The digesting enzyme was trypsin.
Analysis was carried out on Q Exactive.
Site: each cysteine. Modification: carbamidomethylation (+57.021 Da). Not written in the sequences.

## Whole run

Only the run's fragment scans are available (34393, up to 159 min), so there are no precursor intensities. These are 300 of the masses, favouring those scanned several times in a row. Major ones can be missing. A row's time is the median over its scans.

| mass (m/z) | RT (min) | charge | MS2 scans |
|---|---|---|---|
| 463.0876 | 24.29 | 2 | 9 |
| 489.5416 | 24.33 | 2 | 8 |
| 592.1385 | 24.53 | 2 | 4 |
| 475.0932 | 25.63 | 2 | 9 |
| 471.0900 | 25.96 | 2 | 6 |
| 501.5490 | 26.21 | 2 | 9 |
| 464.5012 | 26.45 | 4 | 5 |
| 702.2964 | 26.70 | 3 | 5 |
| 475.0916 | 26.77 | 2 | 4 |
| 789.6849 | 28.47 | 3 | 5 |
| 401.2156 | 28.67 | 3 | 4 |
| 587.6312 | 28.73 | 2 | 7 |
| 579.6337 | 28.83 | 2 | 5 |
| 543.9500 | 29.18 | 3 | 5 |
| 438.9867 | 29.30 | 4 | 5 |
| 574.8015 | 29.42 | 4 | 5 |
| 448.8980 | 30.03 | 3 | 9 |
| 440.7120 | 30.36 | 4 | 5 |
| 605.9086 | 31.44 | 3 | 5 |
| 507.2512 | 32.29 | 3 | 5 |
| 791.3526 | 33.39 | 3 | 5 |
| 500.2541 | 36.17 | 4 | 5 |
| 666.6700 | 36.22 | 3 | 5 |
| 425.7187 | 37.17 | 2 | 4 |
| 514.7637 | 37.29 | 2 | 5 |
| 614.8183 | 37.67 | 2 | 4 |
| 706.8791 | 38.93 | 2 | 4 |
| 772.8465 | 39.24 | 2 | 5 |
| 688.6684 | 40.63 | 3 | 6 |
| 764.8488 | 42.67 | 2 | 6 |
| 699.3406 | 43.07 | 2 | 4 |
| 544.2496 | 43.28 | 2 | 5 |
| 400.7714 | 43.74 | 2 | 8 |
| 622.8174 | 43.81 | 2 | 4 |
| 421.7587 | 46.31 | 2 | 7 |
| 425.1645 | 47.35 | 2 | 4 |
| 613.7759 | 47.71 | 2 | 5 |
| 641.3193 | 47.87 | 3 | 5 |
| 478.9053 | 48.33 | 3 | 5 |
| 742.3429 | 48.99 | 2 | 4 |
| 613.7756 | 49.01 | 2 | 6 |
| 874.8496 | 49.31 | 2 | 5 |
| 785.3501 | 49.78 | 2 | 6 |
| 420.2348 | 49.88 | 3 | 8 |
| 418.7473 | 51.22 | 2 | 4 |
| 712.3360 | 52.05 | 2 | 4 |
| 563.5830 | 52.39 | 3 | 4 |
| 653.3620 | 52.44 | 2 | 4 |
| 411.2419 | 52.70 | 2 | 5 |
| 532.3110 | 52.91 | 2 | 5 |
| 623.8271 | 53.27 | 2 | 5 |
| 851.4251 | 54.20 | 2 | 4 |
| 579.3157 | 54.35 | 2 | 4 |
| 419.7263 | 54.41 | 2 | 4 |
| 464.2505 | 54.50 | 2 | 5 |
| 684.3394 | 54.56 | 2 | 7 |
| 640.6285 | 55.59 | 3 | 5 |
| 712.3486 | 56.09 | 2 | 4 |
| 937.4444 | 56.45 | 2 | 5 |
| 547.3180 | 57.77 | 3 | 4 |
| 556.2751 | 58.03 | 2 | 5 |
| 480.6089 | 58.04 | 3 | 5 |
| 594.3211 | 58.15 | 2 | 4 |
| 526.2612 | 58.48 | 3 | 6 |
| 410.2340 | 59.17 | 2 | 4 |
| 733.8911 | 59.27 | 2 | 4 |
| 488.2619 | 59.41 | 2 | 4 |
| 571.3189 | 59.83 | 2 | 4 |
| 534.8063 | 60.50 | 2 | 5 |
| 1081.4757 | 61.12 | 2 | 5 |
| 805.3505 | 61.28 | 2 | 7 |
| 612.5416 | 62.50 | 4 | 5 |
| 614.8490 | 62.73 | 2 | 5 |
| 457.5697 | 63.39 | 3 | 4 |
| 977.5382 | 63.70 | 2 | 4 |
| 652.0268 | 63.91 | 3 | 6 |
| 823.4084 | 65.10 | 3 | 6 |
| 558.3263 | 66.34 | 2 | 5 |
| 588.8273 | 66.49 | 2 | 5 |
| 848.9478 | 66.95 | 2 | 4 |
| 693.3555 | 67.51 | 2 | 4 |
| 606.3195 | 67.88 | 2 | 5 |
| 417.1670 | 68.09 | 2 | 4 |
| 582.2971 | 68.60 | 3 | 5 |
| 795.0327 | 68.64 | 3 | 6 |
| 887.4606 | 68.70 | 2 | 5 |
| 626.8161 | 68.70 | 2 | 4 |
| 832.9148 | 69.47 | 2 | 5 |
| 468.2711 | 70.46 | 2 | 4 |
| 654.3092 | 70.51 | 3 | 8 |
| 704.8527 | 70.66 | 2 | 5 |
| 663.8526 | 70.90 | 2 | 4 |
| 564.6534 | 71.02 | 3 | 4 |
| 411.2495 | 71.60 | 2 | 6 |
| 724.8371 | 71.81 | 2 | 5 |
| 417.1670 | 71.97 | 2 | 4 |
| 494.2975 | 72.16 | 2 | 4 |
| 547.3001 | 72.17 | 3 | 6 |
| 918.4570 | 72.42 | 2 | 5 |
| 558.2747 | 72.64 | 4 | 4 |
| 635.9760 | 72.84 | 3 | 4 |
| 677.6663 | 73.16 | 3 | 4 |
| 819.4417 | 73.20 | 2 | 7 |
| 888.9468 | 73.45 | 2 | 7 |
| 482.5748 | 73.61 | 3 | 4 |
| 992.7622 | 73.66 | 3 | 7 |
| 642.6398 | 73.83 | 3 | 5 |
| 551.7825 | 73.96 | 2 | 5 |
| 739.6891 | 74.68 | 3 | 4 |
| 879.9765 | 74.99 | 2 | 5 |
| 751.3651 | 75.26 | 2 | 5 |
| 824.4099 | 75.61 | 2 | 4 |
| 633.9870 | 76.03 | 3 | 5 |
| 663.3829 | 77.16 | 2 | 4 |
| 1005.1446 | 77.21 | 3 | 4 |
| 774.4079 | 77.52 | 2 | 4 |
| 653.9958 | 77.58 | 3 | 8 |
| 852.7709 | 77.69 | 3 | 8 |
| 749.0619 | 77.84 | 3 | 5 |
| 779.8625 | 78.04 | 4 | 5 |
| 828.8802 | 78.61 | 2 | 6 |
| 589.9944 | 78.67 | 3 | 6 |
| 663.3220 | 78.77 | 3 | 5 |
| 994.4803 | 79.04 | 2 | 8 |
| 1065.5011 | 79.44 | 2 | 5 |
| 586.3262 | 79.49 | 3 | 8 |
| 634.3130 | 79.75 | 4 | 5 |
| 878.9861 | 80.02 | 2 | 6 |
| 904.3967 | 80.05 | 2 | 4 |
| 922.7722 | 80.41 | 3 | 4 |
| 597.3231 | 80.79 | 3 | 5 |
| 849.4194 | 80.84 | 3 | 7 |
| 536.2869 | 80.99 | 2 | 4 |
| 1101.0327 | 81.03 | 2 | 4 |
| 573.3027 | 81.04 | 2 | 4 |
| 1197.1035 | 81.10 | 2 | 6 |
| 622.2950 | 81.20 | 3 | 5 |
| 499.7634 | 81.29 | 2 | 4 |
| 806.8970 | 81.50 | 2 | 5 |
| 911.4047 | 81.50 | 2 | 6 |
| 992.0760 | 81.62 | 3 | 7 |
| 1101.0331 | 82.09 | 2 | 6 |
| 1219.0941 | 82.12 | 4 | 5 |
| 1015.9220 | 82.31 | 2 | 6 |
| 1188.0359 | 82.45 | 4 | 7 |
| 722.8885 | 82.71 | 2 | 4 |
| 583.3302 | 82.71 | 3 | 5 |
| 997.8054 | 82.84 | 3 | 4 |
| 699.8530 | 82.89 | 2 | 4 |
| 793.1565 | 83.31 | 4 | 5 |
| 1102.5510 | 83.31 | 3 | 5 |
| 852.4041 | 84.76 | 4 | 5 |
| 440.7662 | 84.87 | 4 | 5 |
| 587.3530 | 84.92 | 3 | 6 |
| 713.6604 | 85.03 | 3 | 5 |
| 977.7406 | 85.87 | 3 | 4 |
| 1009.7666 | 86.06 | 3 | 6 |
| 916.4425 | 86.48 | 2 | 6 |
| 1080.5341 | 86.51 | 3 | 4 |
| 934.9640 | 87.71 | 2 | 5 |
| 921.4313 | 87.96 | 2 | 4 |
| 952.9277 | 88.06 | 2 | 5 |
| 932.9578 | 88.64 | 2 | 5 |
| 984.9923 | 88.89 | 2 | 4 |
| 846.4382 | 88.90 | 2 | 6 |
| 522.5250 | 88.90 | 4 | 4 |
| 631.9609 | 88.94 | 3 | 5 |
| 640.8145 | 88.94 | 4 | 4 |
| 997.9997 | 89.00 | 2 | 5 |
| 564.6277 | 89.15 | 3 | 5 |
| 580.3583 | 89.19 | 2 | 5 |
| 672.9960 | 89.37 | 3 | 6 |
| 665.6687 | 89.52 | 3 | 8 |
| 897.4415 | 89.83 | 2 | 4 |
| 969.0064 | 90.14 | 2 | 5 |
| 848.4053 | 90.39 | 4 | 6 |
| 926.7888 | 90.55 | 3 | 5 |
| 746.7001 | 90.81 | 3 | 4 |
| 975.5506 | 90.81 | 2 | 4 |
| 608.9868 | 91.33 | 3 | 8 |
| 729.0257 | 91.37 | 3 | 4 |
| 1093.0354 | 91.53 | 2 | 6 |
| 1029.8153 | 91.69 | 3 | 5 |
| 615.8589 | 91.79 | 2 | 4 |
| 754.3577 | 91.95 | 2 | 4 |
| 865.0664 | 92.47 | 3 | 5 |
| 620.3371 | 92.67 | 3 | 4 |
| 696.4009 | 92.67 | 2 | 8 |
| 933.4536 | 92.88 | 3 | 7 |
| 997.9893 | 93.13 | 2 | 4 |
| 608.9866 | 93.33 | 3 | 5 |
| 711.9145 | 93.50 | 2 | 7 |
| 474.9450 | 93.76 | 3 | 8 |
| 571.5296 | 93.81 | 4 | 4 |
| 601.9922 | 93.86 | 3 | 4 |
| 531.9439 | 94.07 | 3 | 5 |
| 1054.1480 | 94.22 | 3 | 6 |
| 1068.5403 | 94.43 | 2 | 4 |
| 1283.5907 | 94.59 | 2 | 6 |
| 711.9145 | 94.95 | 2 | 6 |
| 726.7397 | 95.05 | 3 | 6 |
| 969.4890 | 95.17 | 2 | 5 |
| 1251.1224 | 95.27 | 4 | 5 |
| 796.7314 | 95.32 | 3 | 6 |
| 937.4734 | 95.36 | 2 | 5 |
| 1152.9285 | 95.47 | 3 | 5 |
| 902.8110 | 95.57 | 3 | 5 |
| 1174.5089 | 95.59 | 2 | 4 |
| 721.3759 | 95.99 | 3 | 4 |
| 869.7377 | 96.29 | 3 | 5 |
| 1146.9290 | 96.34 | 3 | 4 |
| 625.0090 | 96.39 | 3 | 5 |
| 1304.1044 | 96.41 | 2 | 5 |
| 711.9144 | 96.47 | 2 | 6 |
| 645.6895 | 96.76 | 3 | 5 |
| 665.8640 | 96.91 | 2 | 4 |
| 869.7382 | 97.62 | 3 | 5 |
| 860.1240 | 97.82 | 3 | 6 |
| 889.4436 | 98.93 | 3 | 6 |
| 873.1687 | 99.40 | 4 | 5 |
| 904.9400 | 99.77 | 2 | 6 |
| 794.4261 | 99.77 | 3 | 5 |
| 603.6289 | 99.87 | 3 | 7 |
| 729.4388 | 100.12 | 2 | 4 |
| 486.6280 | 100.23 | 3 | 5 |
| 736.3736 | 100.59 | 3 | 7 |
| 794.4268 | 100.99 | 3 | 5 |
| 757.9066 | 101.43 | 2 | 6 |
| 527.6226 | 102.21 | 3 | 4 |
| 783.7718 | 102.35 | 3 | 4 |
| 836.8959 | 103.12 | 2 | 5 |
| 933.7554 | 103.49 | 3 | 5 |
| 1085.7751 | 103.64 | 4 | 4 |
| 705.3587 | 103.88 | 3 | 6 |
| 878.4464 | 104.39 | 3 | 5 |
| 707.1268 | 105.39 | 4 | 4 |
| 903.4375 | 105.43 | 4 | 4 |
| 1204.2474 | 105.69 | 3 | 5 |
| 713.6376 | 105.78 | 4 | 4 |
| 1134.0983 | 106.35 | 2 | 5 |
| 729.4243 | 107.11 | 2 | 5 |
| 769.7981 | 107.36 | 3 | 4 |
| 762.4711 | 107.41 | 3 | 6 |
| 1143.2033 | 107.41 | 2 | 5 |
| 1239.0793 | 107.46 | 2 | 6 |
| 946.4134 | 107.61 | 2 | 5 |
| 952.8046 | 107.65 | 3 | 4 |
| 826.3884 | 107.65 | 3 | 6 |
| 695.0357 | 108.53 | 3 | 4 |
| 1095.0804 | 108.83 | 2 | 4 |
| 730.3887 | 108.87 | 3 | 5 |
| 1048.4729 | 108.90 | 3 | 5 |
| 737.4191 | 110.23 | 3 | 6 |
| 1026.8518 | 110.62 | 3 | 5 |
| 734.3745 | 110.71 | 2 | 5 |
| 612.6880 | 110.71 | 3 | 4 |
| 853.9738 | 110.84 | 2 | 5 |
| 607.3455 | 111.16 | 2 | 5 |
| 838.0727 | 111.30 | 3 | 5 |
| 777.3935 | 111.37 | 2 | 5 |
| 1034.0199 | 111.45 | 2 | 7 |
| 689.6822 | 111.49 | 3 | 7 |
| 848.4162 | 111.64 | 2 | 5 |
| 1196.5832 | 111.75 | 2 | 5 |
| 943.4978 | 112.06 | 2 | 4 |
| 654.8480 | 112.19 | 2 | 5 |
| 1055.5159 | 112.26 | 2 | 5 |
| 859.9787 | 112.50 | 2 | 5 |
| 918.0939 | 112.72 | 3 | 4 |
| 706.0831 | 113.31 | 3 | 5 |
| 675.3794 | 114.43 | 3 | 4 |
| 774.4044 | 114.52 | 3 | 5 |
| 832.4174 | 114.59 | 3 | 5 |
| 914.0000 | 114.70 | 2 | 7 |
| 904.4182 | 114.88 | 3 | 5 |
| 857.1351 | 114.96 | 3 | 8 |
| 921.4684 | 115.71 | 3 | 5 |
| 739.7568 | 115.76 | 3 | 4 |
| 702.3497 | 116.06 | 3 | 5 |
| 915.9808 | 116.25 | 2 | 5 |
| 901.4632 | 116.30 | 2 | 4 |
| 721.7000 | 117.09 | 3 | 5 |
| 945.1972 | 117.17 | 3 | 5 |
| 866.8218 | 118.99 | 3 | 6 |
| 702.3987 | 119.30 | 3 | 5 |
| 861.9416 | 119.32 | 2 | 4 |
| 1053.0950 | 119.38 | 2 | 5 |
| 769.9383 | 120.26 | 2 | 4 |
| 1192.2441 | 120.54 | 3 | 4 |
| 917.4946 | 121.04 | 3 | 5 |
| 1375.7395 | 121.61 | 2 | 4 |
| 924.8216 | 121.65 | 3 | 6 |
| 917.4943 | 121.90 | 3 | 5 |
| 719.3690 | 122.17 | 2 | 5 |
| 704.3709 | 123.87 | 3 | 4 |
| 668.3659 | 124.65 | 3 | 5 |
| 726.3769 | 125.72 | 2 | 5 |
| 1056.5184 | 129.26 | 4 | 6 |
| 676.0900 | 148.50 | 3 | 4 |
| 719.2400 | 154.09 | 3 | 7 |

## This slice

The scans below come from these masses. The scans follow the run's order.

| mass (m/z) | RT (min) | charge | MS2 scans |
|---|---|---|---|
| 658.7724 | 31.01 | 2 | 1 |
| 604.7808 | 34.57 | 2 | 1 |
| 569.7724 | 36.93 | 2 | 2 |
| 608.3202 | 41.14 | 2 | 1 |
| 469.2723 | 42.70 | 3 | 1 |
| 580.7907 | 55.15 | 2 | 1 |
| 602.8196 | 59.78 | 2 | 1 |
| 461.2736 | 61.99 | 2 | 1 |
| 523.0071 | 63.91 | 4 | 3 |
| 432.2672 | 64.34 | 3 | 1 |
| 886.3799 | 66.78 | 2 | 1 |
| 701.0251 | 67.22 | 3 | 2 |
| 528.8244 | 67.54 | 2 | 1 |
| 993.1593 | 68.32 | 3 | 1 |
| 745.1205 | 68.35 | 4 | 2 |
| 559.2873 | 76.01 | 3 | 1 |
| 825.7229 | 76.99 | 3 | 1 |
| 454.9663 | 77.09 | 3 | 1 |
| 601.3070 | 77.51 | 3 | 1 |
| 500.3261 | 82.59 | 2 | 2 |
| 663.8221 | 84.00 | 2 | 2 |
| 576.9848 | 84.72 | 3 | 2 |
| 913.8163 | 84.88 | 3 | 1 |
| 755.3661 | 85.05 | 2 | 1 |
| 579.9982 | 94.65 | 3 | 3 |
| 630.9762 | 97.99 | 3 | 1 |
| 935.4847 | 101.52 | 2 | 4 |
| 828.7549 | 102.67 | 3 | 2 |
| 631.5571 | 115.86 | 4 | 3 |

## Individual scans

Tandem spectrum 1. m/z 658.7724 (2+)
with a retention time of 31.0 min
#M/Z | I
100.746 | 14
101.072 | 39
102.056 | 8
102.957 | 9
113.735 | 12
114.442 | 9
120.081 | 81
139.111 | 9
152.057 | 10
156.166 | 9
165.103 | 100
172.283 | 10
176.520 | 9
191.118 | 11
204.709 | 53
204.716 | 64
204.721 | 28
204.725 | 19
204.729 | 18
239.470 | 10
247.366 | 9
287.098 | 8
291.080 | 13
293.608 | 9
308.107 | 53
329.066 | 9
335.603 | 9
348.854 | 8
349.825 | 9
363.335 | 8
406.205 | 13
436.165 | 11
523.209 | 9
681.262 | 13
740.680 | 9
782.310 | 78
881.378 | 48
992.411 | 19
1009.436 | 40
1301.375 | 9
Matched peaks:
406.205: y4
681.262: y6 +CD
782.310: y7 +T
881.378: y8 +V
1009.436: y9 +Q
308.107: b2 +FC
436.165: b3 +Q
992.411: y9-NH3
101.072: imm. Q
120.081: imm. F
Suggested sequence: FCQVTCDSGSR, very strong

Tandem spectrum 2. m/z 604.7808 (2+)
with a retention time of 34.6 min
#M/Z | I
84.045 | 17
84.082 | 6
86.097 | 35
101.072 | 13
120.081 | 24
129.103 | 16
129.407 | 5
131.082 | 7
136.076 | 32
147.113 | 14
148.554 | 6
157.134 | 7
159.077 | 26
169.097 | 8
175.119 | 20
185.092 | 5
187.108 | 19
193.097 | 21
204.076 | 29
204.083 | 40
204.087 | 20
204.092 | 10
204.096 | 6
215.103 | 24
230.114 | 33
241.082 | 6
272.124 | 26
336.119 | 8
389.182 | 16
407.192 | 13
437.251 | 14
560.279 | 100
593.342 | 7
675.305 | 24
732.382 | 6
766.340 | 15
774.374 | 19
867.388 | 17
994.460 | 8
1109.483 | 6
Matched peaks:
175.119: y1 +R
560.279: y6
675.305: y7 +D
774.374: y8 +V
994.460: y10 +GY
1109.483: y11 +D
215.103: b2 +VD
272.124: b3 +G
187.108: a2
336.119: internal-DGY
136.076: imm. Y
Suggested sequence: VDGYVDPSGGSR, very strong

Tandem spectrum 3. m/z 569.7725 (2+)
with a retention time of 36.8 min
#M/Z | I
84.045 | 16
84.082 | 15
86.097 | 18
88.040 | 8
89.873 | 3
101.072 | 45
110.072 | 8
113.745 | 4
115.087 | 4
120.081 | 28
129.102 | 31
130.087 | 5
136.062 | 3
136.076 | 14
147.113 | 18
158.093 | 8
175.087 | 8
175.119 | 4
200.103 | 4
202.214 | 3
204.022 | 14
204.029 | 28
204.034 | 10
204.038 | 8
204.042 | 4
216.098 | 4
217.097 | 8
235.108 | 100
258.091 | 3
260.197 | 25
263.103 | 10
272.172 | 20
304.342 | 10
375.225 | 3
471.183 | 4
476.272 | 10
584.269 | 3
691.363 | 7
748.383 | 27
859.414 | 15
Matched peaks:
147.113: y1 +K
260.197: y2 +L
375.225: y3 +D
476.272: y4 +T
691.363: y6 +SQ
748.383: y7 +G
263.103: b2 +DF
129.102: y1-H2O
130.087: y1-NH3
859.414: y8-NH3
88.040: a1
235.108: a2
216.098: internal-SQ
84.045: imm. Q-NH3
84.082: imm. K-NH3
86.097: imm. L/I
101.072: imm. Q
120.081: imm. F
Suggested sequence: DFQGSQTDLK, very strong

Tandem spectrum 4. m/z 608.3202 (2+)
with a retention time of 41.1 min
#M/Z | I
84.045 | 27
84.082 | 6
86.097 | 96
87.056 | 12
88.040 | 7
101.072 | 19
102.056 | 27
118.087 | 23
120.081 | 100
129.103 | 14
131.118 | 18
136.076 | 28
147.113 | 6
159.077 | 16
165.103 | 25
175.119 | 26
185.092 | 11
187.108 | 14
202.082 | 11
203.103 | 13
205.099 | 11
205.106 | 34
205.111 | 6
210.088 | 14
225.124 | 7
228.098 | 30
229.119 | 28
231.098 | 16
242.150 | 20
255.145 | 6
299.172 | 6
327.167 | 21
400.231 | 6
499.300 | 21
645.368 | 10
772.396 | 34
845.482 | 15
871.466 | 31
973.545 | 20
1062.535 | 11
Matched peaks:
175.119: y1 +R
400.231: y4 +GAP
499.300: y5 +V
772.396: y8 +SAD
871.466: y9 +V
159.077: b2 +AS
255.145: y2-NH3
228.098: b3-H2O
327.167: b4-H2O
88.040: imm. D
Suggested sequence: ASSVVSADVGAPR, very strong

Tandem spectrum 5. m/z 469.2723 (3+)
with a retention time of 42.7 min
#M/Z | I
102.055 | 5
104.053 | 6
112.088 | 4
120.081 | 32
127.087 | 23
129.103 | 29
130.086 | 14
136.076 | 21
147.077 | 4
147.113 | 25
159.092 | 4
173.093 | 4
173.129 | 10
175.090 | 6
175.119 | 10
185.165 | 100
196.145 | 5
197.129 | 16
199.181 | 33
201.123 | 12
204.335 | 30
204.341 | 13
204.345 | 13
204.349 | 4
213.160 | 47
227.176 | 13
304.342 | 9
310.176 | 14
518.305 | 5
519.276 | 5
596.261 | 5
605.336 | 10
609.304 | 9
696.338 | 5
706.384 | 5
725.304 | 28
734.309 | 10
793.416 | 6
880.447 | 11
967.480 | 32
Matched peaks:
147.113: y1 +K
518.305: y5
605.336: y6 +S
706.384: y7 +T
793.416: y8 +S
880.447: y9 +S
967.480: y10 +S
213.160: b2 +IV
129.103: y1-H2O
130.086: y1-NH3
185.165: a2
112.088: imm. R-NH3
Suggested sequence: IVLLSSSTSGGTRK, very strong

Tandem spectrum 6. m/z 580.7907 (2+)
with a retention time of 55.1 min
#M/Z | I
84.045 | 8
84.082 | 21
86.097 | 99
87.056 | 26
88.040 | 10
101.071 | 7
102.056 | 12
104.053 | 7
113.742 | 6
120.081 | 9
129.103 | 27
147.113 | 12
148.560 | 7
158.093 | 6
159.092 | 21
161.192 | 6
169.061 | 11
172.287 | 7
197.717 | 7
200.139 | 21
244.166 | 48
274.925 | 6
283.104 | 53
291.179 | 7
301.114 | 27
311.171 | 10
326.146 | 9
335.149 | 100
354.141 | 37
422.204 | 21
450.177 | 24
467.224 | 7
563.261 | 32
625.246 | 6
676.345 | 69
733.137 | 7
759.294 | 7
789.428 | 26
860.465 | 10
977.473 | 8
Matched peaks:
335.149: y2 +CR
450.177: y3 +D
563.261: y4 +L
676.345: y5 +L
789.428: y6 +L
860.465: y7 +A
301.114: b3 +EGN
158.093: y1-NH3
169.061: b2-H2O
283.104: b3-H2O
354.141: b4-H2O
467.224: b5-H2O
102.056: a1
84.045: imm. E-H2O
86.097: imm. L/I
87.056: imm. N
88.040: imm. D
Suggested sequence: EGNALLLDCR, very strong

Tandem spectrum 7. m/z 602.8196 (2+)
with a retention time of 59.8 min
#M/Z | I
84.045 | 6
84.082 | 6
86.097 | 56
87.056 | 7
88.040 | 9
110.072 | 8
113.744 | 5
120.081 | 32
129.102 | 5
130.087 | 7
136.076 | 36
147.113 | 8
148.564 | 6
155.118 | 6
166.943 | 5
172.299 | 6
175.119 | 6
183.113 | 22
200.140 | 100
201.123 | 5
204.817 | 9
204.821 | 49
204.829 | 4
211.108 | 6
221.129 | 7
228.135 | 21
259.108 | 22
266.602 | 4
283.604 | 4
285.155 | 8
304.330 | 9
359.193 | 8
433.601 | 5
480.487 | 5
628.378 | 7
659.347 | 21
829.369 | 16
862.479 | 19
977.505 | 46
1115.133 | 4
Matched peaks:
147.113: y1 +K
359.193: y3 +PD
628.378: y5 +LR
862.479: y7 +SF
977.505: y8 +D
228.135: b2 +NL
129.102: y1-H2O
130.087: y1-NH3
211.108: b2-NH3
87.056: a1
200.140: a2
84.082: imm. K-NH3
86.097: imm. L/I
88.040: imm. D
120.081: imm. F
Suggested sequence: NLDSFLRPDK, very strong

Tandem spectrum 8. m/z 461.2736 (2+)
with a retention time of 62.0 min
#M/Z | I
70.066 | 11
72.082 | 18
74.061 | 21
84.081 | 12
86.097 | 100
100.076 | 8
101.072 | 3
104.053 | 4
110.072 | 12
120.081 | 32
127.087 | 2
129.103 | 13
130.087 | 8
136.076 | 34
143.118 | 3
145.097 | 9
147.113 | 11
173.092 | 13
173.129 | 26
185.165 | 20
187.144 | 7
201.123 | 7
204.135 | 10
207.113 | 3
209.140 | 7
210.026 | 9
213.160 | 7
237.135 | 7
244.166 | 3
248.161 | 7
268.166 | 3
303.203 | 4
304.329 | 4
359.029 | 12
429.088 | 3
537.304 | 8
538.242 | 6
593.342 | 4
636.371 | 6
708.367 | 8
Matched peaks:
147.113: y1 +K
204.135: y2 +G
303.203: y3 +V
537.304: y5 +SF
636.371: y6 +V
173.092: b2 +AT
129.103: y1-H2O
130.087: y1-NH3
268.166: b3-H2O
145.097: a2
185.165: internal-LV-CO
213.160: internal-LV
72.082: imm. V
74.061: imm. T
84.081: imm. K-NH3
86.097: imm. L/I
120.081: imm. F
Suggested sequence: ATLVSFVGK, strong

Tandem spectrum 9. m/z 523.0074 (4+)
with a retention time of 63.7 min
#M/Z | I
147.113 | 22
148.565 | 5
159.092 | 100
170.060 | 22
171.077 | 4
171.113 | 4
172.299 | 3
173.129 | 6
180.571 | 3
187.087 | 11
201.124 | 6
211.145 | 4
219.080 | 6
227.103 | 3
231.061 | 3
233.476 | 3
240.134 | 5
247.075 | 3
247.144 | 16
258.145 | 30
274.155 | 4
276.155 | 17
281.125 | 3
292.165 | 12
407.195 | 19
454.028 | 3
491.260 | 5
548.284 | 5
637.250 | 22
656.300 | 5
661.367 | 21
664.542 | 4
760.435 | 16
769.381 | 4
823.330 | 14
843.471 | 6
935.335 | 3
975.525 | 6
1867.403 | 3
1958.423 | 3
Matched peaks: none made
Suggested sequence: no reliable match

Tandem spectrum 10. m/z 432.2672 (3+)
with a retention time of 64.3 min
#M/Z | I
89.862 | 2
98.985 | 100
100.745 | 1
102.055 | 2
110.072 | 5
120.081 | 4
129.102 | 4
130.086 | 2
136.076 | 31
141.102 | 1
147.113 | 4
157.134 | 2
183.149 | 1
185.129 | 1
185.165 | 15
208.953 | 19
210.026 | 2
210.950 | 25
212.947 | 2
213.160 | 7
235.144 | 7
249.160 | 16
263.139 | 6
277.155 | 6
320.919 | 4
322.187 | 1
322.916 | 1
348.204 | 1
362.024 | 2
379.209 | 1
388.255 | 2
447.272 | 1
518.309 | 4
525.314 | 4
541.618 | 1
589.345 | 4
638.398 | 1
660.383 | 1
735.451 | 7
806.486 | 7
Matched peaks:
147.113: y1 +K
388.255: y4 +VAA
525.314: y5 +H
638.398: y6 +L
735.451: y7 +P
806.486: y8 +A
277.155: b2 +IY
129.102: y1-H2O
130.086: y1-NH3
249.160: a2
348.204: internal-PLH
379.209: internal-HVAA
447.272: internal-PLHV
518.309: internal-PLHVA
589.345: internal-PLHVAA
110.072: imm. H
136.076: imm. Y
Suggested sequence: IYVIAPLHVAAK, very strong

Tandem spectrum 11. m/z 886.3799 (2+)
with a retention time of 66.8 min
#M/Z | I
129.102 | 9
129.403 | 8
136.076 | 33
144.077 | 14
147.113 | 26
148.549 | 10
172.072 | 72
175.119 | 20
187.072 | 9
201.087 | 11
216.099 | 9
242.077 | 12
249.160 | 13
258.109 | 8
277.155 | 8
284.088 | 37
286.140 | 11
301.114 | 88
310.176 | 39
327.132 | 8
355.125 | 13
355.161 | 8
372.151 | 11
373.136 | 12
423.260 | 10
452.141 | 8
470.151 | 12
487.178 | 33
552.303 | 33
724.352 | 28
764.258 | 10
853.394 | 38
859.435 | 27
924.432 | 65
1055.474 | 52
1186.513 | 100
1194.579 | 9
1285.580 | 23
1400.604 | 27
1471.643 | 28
Matched peaks:
147.113: y1 +K
310.176: y2 +Y
423.260: y3 +I
552.303: y4 +E
724.352: y6 +GD
853.394: y7 +E
924.432: y8 +A
1055.474: y9 +M
1186.513: y10 +M
1285.580: y11 +V
1400.604: y12 +D
1471.643: y13 +A
172.072: b2 +NG
301.114: b3 +E
372.151: b4 +A
487.178: b5 +D
129.102: y1-H2O
284.088: b3-NH3
355.125: b4-NH3
470.151: b5-NH3
144.077: a2
187.072: internal-GE
201.087: internal-EA
249.160: internal-IY-CO
258.109: internal-GEA
277.155: internal-IY
286.140: internal-ADV
373.136: internal-GEAD
136.076: imm. Y
Suggested sequence: NGEADVMMAEGDEIYK, very strong

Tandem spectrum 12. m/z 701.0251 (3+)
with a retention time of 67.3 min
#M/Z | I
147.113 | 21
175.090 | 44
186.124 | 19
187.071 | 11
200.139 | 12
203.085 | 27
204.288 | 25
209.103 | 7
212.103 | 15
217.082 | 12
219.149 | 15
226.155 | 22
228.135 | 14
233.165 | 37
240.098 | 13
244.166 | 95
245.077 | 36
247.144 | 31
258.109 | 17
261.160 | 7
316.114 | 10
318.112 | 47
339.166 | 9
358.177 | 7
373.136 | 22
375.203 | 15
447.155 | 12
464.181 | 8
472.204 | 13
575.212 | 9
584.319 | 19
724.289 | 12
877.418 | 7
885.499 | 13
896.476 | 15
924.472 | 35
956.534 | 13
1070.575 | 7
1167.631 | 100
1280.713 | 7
Matched peaks:
147.113: y1 +K
244.166: y2 +P
885.499: y8
956.534: y9 +A
1070.575: y10 +N
1167.631: y11 +P
584.319: y11++
1280.713: y12 +I
203.085: b2 +MA
318.112: b3 +D
447.155: b4 +E
575.212: b5 +Q
226.155: y2-H2O
175.090: a2
187.071: internal-AD
200.139: internal-QV-CO
212.103: internal-PN
217.082: internal-DE-CO
219.149: internal-VF-CO
228.135: internal-QV
233.165: internal-FI-CO
240.098: internal-EQ-H2O
245.077: internal-DE
247.144: internal-VF
258.109: internal-EQ
261.160: internal-FI
316.114: internal-ADE
373.136: internal-DEQ
375.203: internal-QVF
472.204: internal-DEQV
Suggested sequence: MADEQVFIPNAGMRPTVPK, very strong

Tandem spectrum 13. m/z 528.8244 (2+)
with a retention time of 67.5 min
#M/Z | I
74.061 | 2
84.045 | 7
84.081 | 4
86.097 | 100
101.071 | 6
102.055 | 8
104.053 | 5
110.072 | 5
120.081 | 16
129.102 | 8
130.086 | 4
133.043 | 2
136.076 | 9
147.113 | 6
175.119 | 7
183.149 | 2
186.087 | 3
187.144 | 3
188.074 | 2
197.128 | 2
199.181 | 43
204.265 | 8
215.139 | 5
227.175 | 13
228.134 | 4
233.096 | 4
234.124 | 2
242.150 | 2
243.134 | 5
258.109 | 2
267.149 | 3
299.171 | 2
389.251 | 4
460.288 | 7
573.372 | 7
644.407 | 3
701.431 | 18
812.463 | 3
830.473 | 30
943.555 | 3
Matched peaks:
175.119: y1 +R
389.251: y3 +TI
460.288: y4 +A
573.372: y5 +L
644.407: y6 +A
701.431: y7 +G
830.473: y8 +E
943.555: y9 +L
227.175: b2 +LL
812.463: y8-H2O
199.181: a2
187.144: internal-TI-CO
197.128: internal-TI-H2O
215.139: internal-TI
242.150: internal-GAL
243.134: internal-LE
258.109: internal-EGA
74.061: imm. T
84.045: imm. E-H2O
86.097: imm. L/I
102.055: imm. E
Suggested sequence: LLEGALATIR, very strong

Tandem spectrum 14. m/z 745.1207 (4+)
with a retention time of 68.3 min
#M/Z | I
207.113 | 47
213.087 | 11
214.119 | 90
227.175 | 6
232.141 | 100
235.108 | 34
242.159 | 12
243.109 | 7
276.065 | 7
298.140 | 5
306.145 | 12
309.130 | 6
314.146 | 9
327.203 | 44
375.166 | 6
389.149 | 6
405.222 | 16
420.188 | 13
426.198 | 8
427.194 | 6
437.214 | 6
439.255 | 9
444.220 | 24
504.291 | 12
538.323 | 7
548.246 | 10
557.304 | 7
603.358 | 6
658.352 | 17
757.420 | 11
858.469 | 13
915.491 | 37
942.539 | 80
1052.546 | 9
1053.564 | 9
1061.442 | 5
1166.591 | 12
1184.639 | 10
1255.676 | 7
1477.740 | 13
Matched peaks:
232.141: y2 +GR
444.220: y4 +PD
557.304: y5 +L
658.352: y6 +T
757.420: y7 +V
858.469: y8 +T
915.491: y9 +G
1052.546: y10 +H
1166.591: y11 +N
1477.740: y14 +PDV
214.119: b2 +NV
327.203: b3 +I
427.194: y4-NH3
213.087: internal-PD
227.175: internal-II
309.130: internal-GNH
426.198: internal-PDVN
Suggested sequence: NVIIWGNHSSTQYPDVNHGTVTLPDGR, strong

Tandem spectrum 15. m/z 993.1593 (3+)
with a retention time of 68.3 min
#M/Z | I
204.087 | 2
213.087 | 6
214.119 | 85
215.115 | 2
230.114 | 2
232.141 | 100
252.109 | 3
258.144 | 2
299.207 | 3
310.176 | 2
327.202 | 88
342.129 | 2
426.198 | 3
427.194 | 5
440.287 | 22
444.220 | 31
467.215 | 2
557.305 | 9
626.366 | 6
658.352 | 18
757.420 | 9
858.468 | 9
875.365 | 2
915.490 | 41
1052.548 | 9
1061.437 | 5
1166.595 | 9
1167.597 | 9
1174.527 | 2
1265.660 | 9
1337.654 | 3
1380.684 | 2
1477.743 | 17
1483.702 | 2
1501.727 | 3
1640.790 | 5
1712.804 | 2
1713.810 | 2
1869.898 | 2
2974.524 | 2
The same neutral mass as scan 14, in a different charge state and at about the same time. Shared peaks include scan 14's y5, y6, y7, y8, y9, y10, y11 and y14.
Matched peaks:
232.141: y2 +GR
444.220: y4 +PD
557.305: y5 +L
658.352: y6 +T
757.420: y7 +V
858.468: y8 +T
915.490: y9 +G
1052.548: y10 +H
1166.595: y11 +N
1265.660: y12 +V
1380.684: y13 +D
1477.743: y14 +P
1640.790: y15 +Y
1869.898: y17 +TQ
214.119: b2 +NV
327.202: b3 +I
440.287: b4 +I
626.366: b5 +W
1337.654: b12
1712.804: b15 +YPD
215.115: y2-NH3
427.194: y4-NH3
310.176: b3-NH3
1483.702: b13-NH3
299.207: a3
213.087: internal-PD
230.114: internal-TQ
252.109: internal-NH
258.144: internal-GTV
426.198: internal-PDVN
1167.597: y11 iso1
1713.810: b15 iso1
Suggested sequence: NVIIWGNHSSTQYPDVNHGTVTLPDGR, very strong

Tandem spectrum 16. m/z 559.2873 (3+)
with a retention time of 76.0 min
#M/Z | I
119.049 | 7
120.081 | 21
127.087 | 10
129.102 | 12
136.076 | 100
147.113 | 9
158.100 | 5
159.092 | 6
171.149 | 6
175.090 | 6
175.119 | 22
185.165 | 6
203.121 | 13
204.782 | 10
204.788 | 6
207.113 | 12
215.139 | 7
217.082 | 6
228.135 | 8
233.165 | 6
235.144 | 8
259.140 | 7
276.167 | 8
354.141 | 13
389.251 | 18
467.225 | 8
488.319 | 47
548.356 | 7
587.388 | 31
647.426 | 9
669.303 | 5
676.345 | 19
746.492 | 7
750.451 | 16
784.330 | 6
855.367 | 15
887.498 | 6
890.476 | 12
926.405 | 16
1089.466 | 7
Matched peaks:
175.119: y1 +R
276.167: y2 +T
389.251: y3 +L
488.319: y4 +V
587.388: y5 +V
750.451: y6 +Y
217.082: b2 +TD
354.141: b3 +H
467.225: b4 +I
669.303: b6 +MA
784.330: b7 +D
855.367: b8 +A
926.405: b9 +A
1089.466: b10 +Y
259.140: y2-NH3
215.139: internal-LT
136.076: imm. Y
Suggested sequence: TDHIMADAAYVVLTR, very strong

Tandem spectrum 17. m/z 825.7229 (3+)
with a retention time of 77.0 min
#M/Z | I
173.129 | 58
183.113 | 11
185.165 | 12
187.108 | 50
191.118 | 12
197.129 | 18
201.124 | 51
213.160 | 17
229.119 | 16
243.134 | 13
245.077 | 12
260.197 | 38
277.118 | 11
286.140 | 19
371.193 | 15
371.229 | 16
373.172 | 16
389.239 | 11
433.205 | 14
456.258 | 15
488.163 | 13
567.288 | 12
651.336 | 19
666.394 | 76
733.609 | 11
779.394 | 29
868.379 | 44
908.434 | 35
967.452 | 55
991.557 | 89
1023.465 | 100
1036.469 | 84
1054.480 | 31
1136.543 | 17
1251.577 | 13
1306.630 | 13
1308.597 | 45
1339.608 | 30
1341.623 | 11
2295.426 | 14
Matched peaks:
260.197: y2 +IK
389.239: y3 +E
651.336: y5 +DF
779.394: y6 +Q
908.434: y7 +E
1023.465: y8 +D
1136.543: y9 +I
1251.577: y10 +D
1308.597: y11 +G
868.379: b8
967.452: b9 +V
1054.480: b10 +S
1339.608: b13 +LGD
371.229: y3-H2O
1036.469: b10-H2O
173.129: internal-TV-CO
183.113: internal-TV-H2O
187.108: internal-VS
201.124: internal-TV
229.119: internal-EV
243.134: internal-EI
245.077: internal-DE
277.118: internal-FE
286.140: internal-LGD
373.172: internal-SLGD
488.163: internal-DEQD
Suggested sequence: TNTVHADEVSLGDIDEQDFEIK, very strong

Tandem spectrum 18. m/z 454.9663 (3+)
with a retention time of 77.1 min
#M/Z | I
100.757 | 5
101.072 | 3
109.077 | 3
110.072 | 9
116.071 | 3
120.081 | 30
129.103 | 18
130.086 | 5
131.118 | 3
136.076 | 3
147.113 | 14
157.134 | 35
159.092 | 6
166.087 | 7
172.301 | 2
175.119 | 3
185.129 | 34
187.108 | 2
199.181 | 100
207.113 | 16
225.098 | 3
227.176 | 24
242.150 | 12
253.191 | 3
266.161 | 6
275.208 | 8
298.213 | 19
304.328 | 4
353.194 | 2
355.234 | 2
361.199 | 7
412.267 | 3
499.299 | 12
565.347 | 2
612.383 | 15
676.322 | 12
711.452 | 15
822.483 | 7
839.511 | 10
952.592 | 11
Matched peaks:
147.113: y1 +K
275.208: y2 +K
412.267: y3 +H
499.299: y4 +S
612.383: y5 +L
711.452: y6 +V
839.511: y7 +Q
952.592: y8 +L
227.176: b2 +LI
298.213: b3 +A
129.103: y1-H2O
130.086: y1-NH3
822.483: y7-NH3
199.181: a2
157.134: internal-IA-CO
185.129: internal-IA
225.098: internal-SH
242.150: internal-LQ
266.161: internal-HK
353.194: internal-SHK
355.234: internal-LLQ
101.072: imm. Q
110.072: imm. H
Suggested sequence: LIALLQVLSHKK, very strong

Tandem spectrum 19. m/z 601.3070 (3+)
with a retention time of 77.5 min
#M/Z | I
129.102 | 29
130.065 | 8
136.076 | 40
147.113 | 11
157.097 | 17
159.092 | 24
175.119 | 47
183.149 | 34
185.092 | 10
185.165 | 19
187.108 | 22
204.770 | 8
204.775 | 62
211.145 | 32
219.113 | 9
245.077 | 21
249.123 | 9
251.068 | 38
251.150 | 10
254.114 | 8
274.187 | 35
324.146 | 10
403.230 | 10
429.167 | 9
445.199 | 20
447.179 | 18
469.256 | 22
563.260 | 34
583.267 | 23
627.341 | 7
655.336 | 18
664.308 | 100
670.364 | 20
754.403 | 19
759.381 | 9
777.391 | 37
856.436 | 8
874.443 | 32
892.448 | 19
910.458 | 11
Matched peaks: none made
Suggested sequence: no confident match

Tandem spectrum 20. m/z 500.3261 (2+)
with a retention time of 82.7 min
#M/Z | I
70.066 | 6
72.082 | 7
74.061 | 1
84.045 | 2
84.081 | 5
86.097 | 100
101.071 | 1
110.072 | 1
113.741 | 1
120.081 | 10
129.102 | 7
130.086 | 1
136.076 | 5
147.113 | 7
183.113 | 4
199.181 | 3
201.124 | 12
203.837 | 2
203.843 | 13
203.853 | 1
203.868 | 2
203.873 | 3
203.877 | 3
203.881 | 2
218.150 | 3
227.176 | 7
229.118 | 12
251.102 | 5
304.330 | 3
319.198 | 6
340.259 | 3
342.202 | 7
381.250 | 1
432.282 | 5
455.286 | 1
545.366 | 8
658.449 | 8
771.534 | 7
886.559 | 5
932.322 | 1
Matched peaks: none made
Suggested sequence: no confident match

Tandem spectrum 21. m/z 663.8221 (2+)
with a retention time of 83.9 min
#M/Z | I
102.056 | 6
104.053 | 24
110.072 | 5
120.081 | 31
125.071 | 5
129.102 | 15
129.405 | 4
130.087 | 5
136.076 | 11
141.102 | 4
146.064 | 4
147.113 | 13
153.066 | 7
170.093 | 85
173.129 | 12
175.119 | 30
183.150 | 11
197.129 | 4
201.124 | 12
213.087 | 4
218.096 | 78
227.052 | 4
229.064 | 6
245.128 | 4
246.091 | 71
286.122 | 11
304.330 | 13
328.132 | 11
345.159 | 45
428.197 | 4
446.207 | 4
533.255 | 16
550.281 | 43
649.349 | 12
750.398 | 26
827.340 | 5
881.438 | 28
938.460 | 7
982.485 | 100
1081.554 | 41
Matched peaks:
175.119: y1 +R
550.281: y4 +PFM
649.349: y5 +V
750.398: y6 +T
881.438: y7 +M
982.485: y8 +T
1081.554: y9 +V
246.091: b2 +NM
345.159: b3 +V
446.207: b4 +T
533.255: y4-NH3
229.064: b2-NH3
328.132: b3-NH3
428.197: b4-H2O
218.096: a2
173.129: internal-VT-CO
197.129: internal-VP
201.124: internal-VT
245.128: internal-PF
104.053: imm. M
120.081: imm. F
Suggested sequence: NMVTMTVPFMR, very strong

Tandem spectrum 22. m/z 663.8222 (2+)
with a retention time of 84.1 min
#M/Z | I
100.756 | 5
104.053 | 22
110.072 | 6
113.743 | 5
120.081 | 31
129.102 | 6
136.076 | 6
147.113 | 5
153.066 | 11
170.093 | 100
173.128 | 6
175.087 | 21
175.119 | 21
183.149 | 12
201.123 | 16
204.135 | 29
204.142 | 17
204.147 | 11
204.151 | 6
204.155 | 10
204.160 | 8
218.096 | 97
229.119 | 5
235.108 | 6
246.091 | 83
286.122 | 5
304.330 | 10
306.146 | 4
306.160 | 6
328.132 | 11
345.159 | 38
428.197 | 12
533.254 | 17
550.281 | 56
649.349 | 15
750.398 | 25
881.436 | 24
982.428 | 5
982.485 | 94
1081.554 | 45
Same precursor as scan 21 and at about the same time. The peaks in common include that scan's b3, y1, y4, y5, y6, y7, y8 and y9.
Matched peaks:
175.119: y1 +R
306.160: y2 +M
550.281: y4 +PF
649.349: y5 +V
750.398: y6 +T
881.436: y7 +M
982.485: y8 +T
1081.554: y9 +V
246.091: b2 +NM
345.159: b3 +V
533.254: y4-NH3
328.132: b3-NH3
428.197: b4-H2O
218.096: a2
173.128: internal-VT-CO
201.123: internal-VT
104.053: imm. M
120.081: imm. F
Suggested sequence: NMVTMTVPFMR, very strong

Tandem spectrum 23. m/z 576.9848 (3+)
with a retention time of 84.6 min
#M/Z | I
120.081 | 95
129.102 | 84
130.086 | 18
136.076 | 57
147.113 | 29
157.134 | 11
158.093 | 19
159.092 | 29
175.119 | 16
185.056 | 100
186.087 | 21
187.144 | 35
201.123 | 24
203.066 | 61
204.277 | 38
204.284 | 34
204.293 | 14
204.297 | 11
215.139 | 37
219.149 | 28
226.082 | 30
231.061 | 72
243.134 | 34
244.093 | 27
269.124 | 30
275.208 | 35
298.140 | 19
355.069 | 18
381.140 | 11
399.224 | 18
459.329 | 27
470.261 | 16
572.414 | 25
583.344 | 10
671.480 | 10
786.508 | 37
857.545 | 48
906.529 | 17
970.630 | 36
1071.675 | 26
Matched peaks:
147.113: y1 +K
275.208: y2 +K
459.329: y4 +AL
572.414: y5 +L
671.480: y6 +V
786.508: y7 +D
857.545: y8 +A
970.630: y9 +L
1071.675: y10 +T
231.061: b2 +DD
129.102: y1-H2O
130.086: y1-NH3
203.066: a2
399.224: internal-LADV
Suggested sequence: DDLENATLADVLALKK, very strong

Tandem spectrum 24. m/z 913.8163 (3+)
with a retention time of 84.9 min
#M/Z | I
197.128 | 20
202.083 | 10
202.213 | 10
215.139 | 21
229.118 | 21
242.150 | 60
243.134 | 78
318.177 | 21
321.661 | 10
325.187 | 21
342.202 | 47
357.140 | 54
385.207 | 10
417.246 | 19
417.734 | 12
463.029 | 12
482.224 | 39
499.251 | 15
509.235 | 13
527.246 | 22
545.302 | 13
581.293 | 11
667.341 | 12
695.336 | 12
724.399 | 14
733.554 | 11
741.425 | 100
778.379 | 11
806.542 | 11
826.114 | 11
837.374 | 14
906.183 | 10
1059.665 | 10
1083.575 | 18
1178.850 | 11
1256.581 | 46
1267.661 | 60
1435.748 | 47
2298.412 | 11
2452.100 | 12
Matched peaks:
318.177: y3 +GNK
417.246: y4 +V
545.302: y5 +Q
741.425: y7 +PV
1083.575: y11
1267.661: y13 +PS
1435.748: y15 +PA
242.150: b3 +GIA
724.399: y7-NH3
325.187: internal-PVQ
357.140: internal-PSGD
527.246: internal-PSGDGL
Suggested sequence: GIAINSSYASNLLPAPSGDGLPVQVGNK, strong

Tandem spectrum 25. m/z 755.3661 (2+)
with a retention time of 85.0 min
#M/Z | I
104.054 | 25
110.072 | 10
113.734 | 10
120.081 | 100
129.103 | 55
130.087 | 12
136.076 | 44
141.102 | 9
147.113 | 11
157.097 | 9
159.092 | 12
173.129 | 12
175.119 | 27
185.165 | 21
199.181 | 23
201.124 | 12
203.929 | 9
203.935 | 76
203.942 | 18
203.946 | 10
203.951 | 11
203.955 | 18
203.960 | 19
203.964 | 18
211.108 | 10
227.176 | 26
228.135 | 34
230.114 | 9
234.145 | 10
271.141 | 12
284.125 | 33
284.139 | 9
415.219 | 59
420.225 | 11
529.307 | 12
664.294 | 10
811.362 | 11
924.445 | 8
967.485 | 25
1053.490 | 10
Matched peaks:
147.113: y1 +K
234.145: y2 +S
420.225: y3 +W
664.294: y5 +DE
811.362: y6 +F
924.445: y7 +L
1053.490: y8 +E
228.135: b2 +LN
129.103: y1-H2O
130.087: y1-NH3
211.108: b2-NH3
120.081: imm. F
159.092: imm. W
Suggested sequence: LNTQELFDEWSK, very strong

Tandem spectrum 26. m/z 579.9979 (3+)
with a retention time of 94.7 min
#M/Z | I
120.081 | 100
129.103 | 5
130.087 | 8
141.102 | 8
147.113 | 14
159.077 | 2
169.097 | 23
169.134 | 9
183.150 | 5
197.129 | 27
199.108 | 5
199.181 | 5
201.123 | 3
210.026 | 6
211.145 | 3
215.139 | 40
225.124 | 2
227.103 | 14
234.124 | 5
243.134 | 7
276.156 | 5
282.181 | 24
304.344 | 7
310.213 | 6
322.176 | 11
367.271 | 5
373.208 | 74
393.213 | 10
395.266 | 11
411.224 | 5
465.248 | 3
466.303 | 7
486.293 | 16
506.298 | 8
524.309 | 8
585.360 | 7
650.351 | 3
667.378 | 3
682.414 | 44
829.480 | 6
Matched peaks:
147.113: y1 +K
276.156: y2 +E
373.208: y3 +P
486.293: y4 +L
585.360: y5 +V
682.414: y6 +P
829.480: y7 +F
243.134: b2 +EL
411.224: b4 +PA
524.309: b5 +L
129.103: y1-H2O
130.087: y1-NH3
225.124: b2-H2O
322.176: b3-H2O
393.213: b4-H2O
506.298: b5-H2O
215.139: a2
141.102: internal-PA-CO
159.077: internal-AS
169.097: internal-PA
169.134: internal-PV-CO
183.150: internal-LP-CO
197.129: internal-PV
199.108: internal-PE-CO
211.145: internal-LP
227.103: internal-PE
282.181: internal-LPA
310.213: internal-PVL
395.266: internal-LPAL
466.303: internal-PALIA
120.081: imm. F
Suggested sequence: ELPALIASNFPVLPEK, very strong

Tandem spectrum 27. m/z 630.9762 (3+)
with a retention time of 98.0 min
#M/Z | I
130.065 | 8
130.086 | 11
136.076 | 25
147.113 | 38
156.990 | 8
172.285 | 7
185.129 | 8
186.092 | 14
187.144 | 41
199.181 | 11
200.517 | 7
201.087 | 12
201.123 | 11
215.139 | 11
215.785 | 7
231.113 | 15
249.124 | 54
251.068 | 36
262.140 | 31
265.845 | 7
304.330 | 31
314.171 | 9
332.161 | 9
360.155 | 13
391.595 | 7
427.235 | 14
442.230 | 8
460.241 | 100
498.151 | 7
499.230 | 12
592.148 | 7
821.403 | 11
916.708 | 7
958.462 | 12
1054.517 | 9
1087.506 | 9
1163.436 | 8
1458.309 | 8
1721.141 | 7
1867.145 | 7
Matched peaks:
147.113: y1 +K
262.140: y2 +D
460.241: y4 +PT
821.403: y7 +FVD
958.462: y8 +H
1087.506: y9 +E
130.086: y1-NH3
442.230: y4-H2O
360.155: b3-H2O
249.124: a2
185.129: internal-LA
187.144: internal-TL-CO
201.087: internal-AE
215.139: internal-TL
314.171: internal-LAE
499.230: internal-HFVD
Suggested sequence: EFTLAEIEHFVDPTDK, strong

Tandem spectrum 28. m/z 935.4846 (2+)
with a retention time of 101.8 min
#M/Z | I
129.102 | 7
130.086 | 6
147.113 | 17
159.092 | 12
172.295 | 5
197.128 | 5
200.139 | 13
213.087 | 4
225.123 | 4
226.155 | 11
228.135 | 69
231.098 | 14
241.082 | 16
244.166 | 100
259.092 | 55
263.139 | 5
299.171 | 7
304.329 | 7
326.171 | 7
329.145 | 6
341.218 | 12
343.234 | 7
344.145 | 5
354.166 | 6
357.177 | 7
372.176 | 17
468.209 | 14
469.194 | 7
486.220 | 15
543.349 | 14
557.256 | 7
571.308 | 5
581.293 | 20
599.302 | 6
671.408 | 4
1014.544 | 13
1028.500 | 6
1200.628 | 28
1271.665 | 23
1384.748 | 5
Matched peaks:
147.113: y1 +K
244.166: y2 +P
343.234: y3 +V
543.349: y5 +SL
671.408: y6 +Q
1014.544: y9 +DEV
1200.628: y10 +W
1271.665: y11 +A
1384.748: y12 +L
259.092: b2 +EE
372.176: b3 +I
486.220: b4 +N
599.302: b5 +L
129.102: y1-H2O
130.086: y1-NH3
226.155: y2-H2O
241.082: b2-H2O
354.166: b3-H2O
468.209: b4-H2O
469.194: b4-NH3
581.293: b5-H2O
231.098: a2
571.308: a5
197.128: internal-VP
200.139: internal-IN-CO
228.135: internal-IN
299.171: internal-NLA
341.218: internal-INL
344.145: internal-DEV
357.177: internal-EIN
159.092: imm. W
Suggested sequence: EEINLAWDEVQSLVPK, very strong

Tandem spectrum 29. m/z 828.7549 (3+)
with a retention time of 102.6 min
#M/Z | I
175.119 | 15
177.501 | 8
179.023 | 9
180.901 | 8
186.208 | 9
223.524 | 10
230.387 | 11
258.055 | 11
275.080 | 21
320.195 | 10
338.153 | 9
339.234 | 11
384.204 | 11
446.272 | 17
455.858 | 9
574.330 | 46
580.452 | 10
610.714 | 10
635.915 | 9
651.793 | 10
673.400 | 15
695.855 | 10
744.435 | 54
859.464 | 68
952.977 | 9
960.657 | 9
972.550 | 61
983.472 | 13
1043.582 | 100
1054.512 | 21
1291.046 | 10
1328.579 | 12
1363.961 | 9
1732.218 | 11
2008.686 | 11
Matched peaks:
175.119: y1 +R
446.272: y4 +TVA
574.330: y5 +Q
673.400: y6 +V
744.435: y7 +A
859.464: y8 +D
972.550: y9 +L
1043.582: y10 +A
384.204: b3 +FVH
983.472: b8
1054.512: b9 +A
1328.579: b11 +CN
275.080: internal-CN
Suggested sequence: FVHQWGDLACNIALDAVQTVAR, very strong

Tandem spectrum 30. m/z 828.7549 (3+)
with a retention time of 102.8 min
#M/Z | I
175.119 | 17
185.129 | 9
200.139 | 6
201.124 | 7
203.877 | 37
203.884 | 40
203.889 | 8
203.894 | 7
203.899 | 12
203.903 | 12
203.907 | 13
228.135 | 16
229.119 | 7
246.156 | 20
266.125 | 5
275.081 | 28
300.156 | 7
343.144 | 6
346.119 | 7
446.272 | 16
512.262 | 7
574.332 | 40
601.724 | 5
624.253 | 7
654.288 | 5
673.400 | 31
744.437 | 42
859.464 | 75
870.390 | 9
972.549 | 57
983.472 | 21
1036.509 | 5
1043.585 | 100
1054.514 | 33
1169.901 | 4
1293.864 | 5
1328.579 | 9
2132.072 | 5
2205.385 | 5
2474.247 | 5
The same precursor as scan 29 and at about the same time. Recurring here: scan 29's y1, y4, y5, y6, y7, y8, y9 and y10.
Matched peaks:
175.119: y1 +R
246.156: y2 +A
446.272: y4 +TV
574.332: y5 +Q
673.400: y6 +V
744.437: y7 +A
859.464: y8 +D
972.549: y9 +L
1043.585: y10 +A
512.262: b4
870.390: b7 +WGD
983.472: b8 +L
1054.514: b9 +A
1328.579: b11 +CN
1036.509: b9-H2O
185.129: internal-LA
200.139: internal-NI-CO
201.124: internal-TV
228.135: internal-NI
229.119: internal-DL
266.125: internal-HQ
275.081: internal-CN
300.156: internal-DLA
346.119: internal-ACN
Suggested sequence: FVHQWGDLACNIALDAVQTVAR, very strong

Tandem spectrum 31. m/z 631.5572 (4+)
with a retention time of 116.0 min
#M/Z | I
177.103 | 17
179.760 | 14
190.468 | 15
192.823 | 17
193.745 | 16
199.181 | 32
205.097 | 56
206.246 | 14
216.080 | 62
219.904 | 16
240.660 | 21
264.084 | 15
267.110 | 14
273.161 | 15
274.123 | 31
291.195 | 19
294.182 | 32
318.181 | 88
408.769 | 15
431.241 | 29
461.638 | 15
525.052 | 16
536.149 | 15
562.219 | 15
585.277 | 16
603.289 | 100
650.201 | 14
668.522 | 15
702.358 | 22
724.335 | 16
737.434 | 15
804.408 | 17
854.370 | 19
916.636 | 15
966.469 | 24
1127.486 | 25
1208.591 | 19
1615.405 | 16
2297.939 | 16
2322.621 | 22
Matched peaks:
294.182: y2 +FK
431.241: y3 +H
603.289: y5 +GD
702.358: y6 +V
966.469: y8 +YT
1208.591: y10 +EI
205.097: b2 +FG
318.181: b3 +I
585.277: y5-H2O
177.103: a2
267.110: internal-HE
274.123: internal-IC
536.149: internal-CMED
Suggested sequence: FGIICMEDLVHEIYTVGDHFK, strong

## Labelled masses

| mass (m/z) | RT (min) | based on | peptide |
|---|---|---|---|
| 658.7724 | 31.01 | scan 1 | FCQVTCDSGSR |
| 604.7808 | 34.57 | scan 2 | VDGYVDPSGGSR |
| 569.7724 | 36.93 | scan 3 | DFQGSQTDLK |
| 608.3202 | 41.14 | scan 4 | ASSVVSADVGAPR |
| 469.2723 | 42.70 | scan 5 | IVLLSSSTSGGTRK |
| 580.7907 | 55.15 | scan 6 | EGNALLLDCR |
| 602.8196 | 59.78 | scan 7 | NLDSFLRPDK |
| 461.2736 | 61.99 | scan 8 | ATLVSFVGK |
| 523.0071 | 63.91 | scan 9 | unknown |
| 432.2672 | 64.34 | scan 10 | IYVIAPLHVAAK |
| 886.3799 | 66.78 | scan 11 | NGEADVMMAEGDEIYK |
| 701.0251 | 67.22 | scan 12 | MADEQVFIPNAGMRPTVPK |
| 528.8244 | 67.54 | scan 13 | LLEGALATIR |
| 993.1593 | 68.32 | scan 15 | NVIIWGNHSSTQYPDVNHGTVTLPDGR |
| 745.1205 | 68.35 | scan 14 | NVIIWGNHSSTQYPDVNHGTVTLPDGR |
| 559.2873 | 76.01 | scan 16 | TDHIMADAAYVVLTR |
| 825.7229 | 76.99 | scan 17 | TNTVHADEVSLGDIDEQDFEIK |
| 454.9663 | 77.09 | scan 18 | LIALLQVLSHKK |
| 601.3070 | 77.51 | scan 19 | unknown |
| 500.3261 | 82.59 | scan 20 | unknown |
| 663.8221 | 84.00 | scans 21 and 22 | NMVTMTVPFMR |
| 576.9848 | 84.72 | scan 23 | DDLENATLADVLALKK |
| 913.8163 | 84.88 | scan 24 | GIAINSSYASNLLPAPSGDGLPVQVGNK |
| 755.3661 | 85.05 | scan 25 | LNTQELFDEWSK |
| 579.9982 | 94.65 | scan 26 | ELPALIASNFPVLPEK |
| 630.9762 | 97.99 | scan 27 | EFTLAEIEHFVDPTDK |
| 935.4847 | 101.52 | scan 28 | EEINLAWDEVQSLVPK |
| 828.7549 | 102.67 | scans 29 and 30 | FVHQWGDLACNIALDAVQTVAR |
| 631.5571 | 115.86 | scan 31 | FGIICMEDLVHEIYTVGDHFK |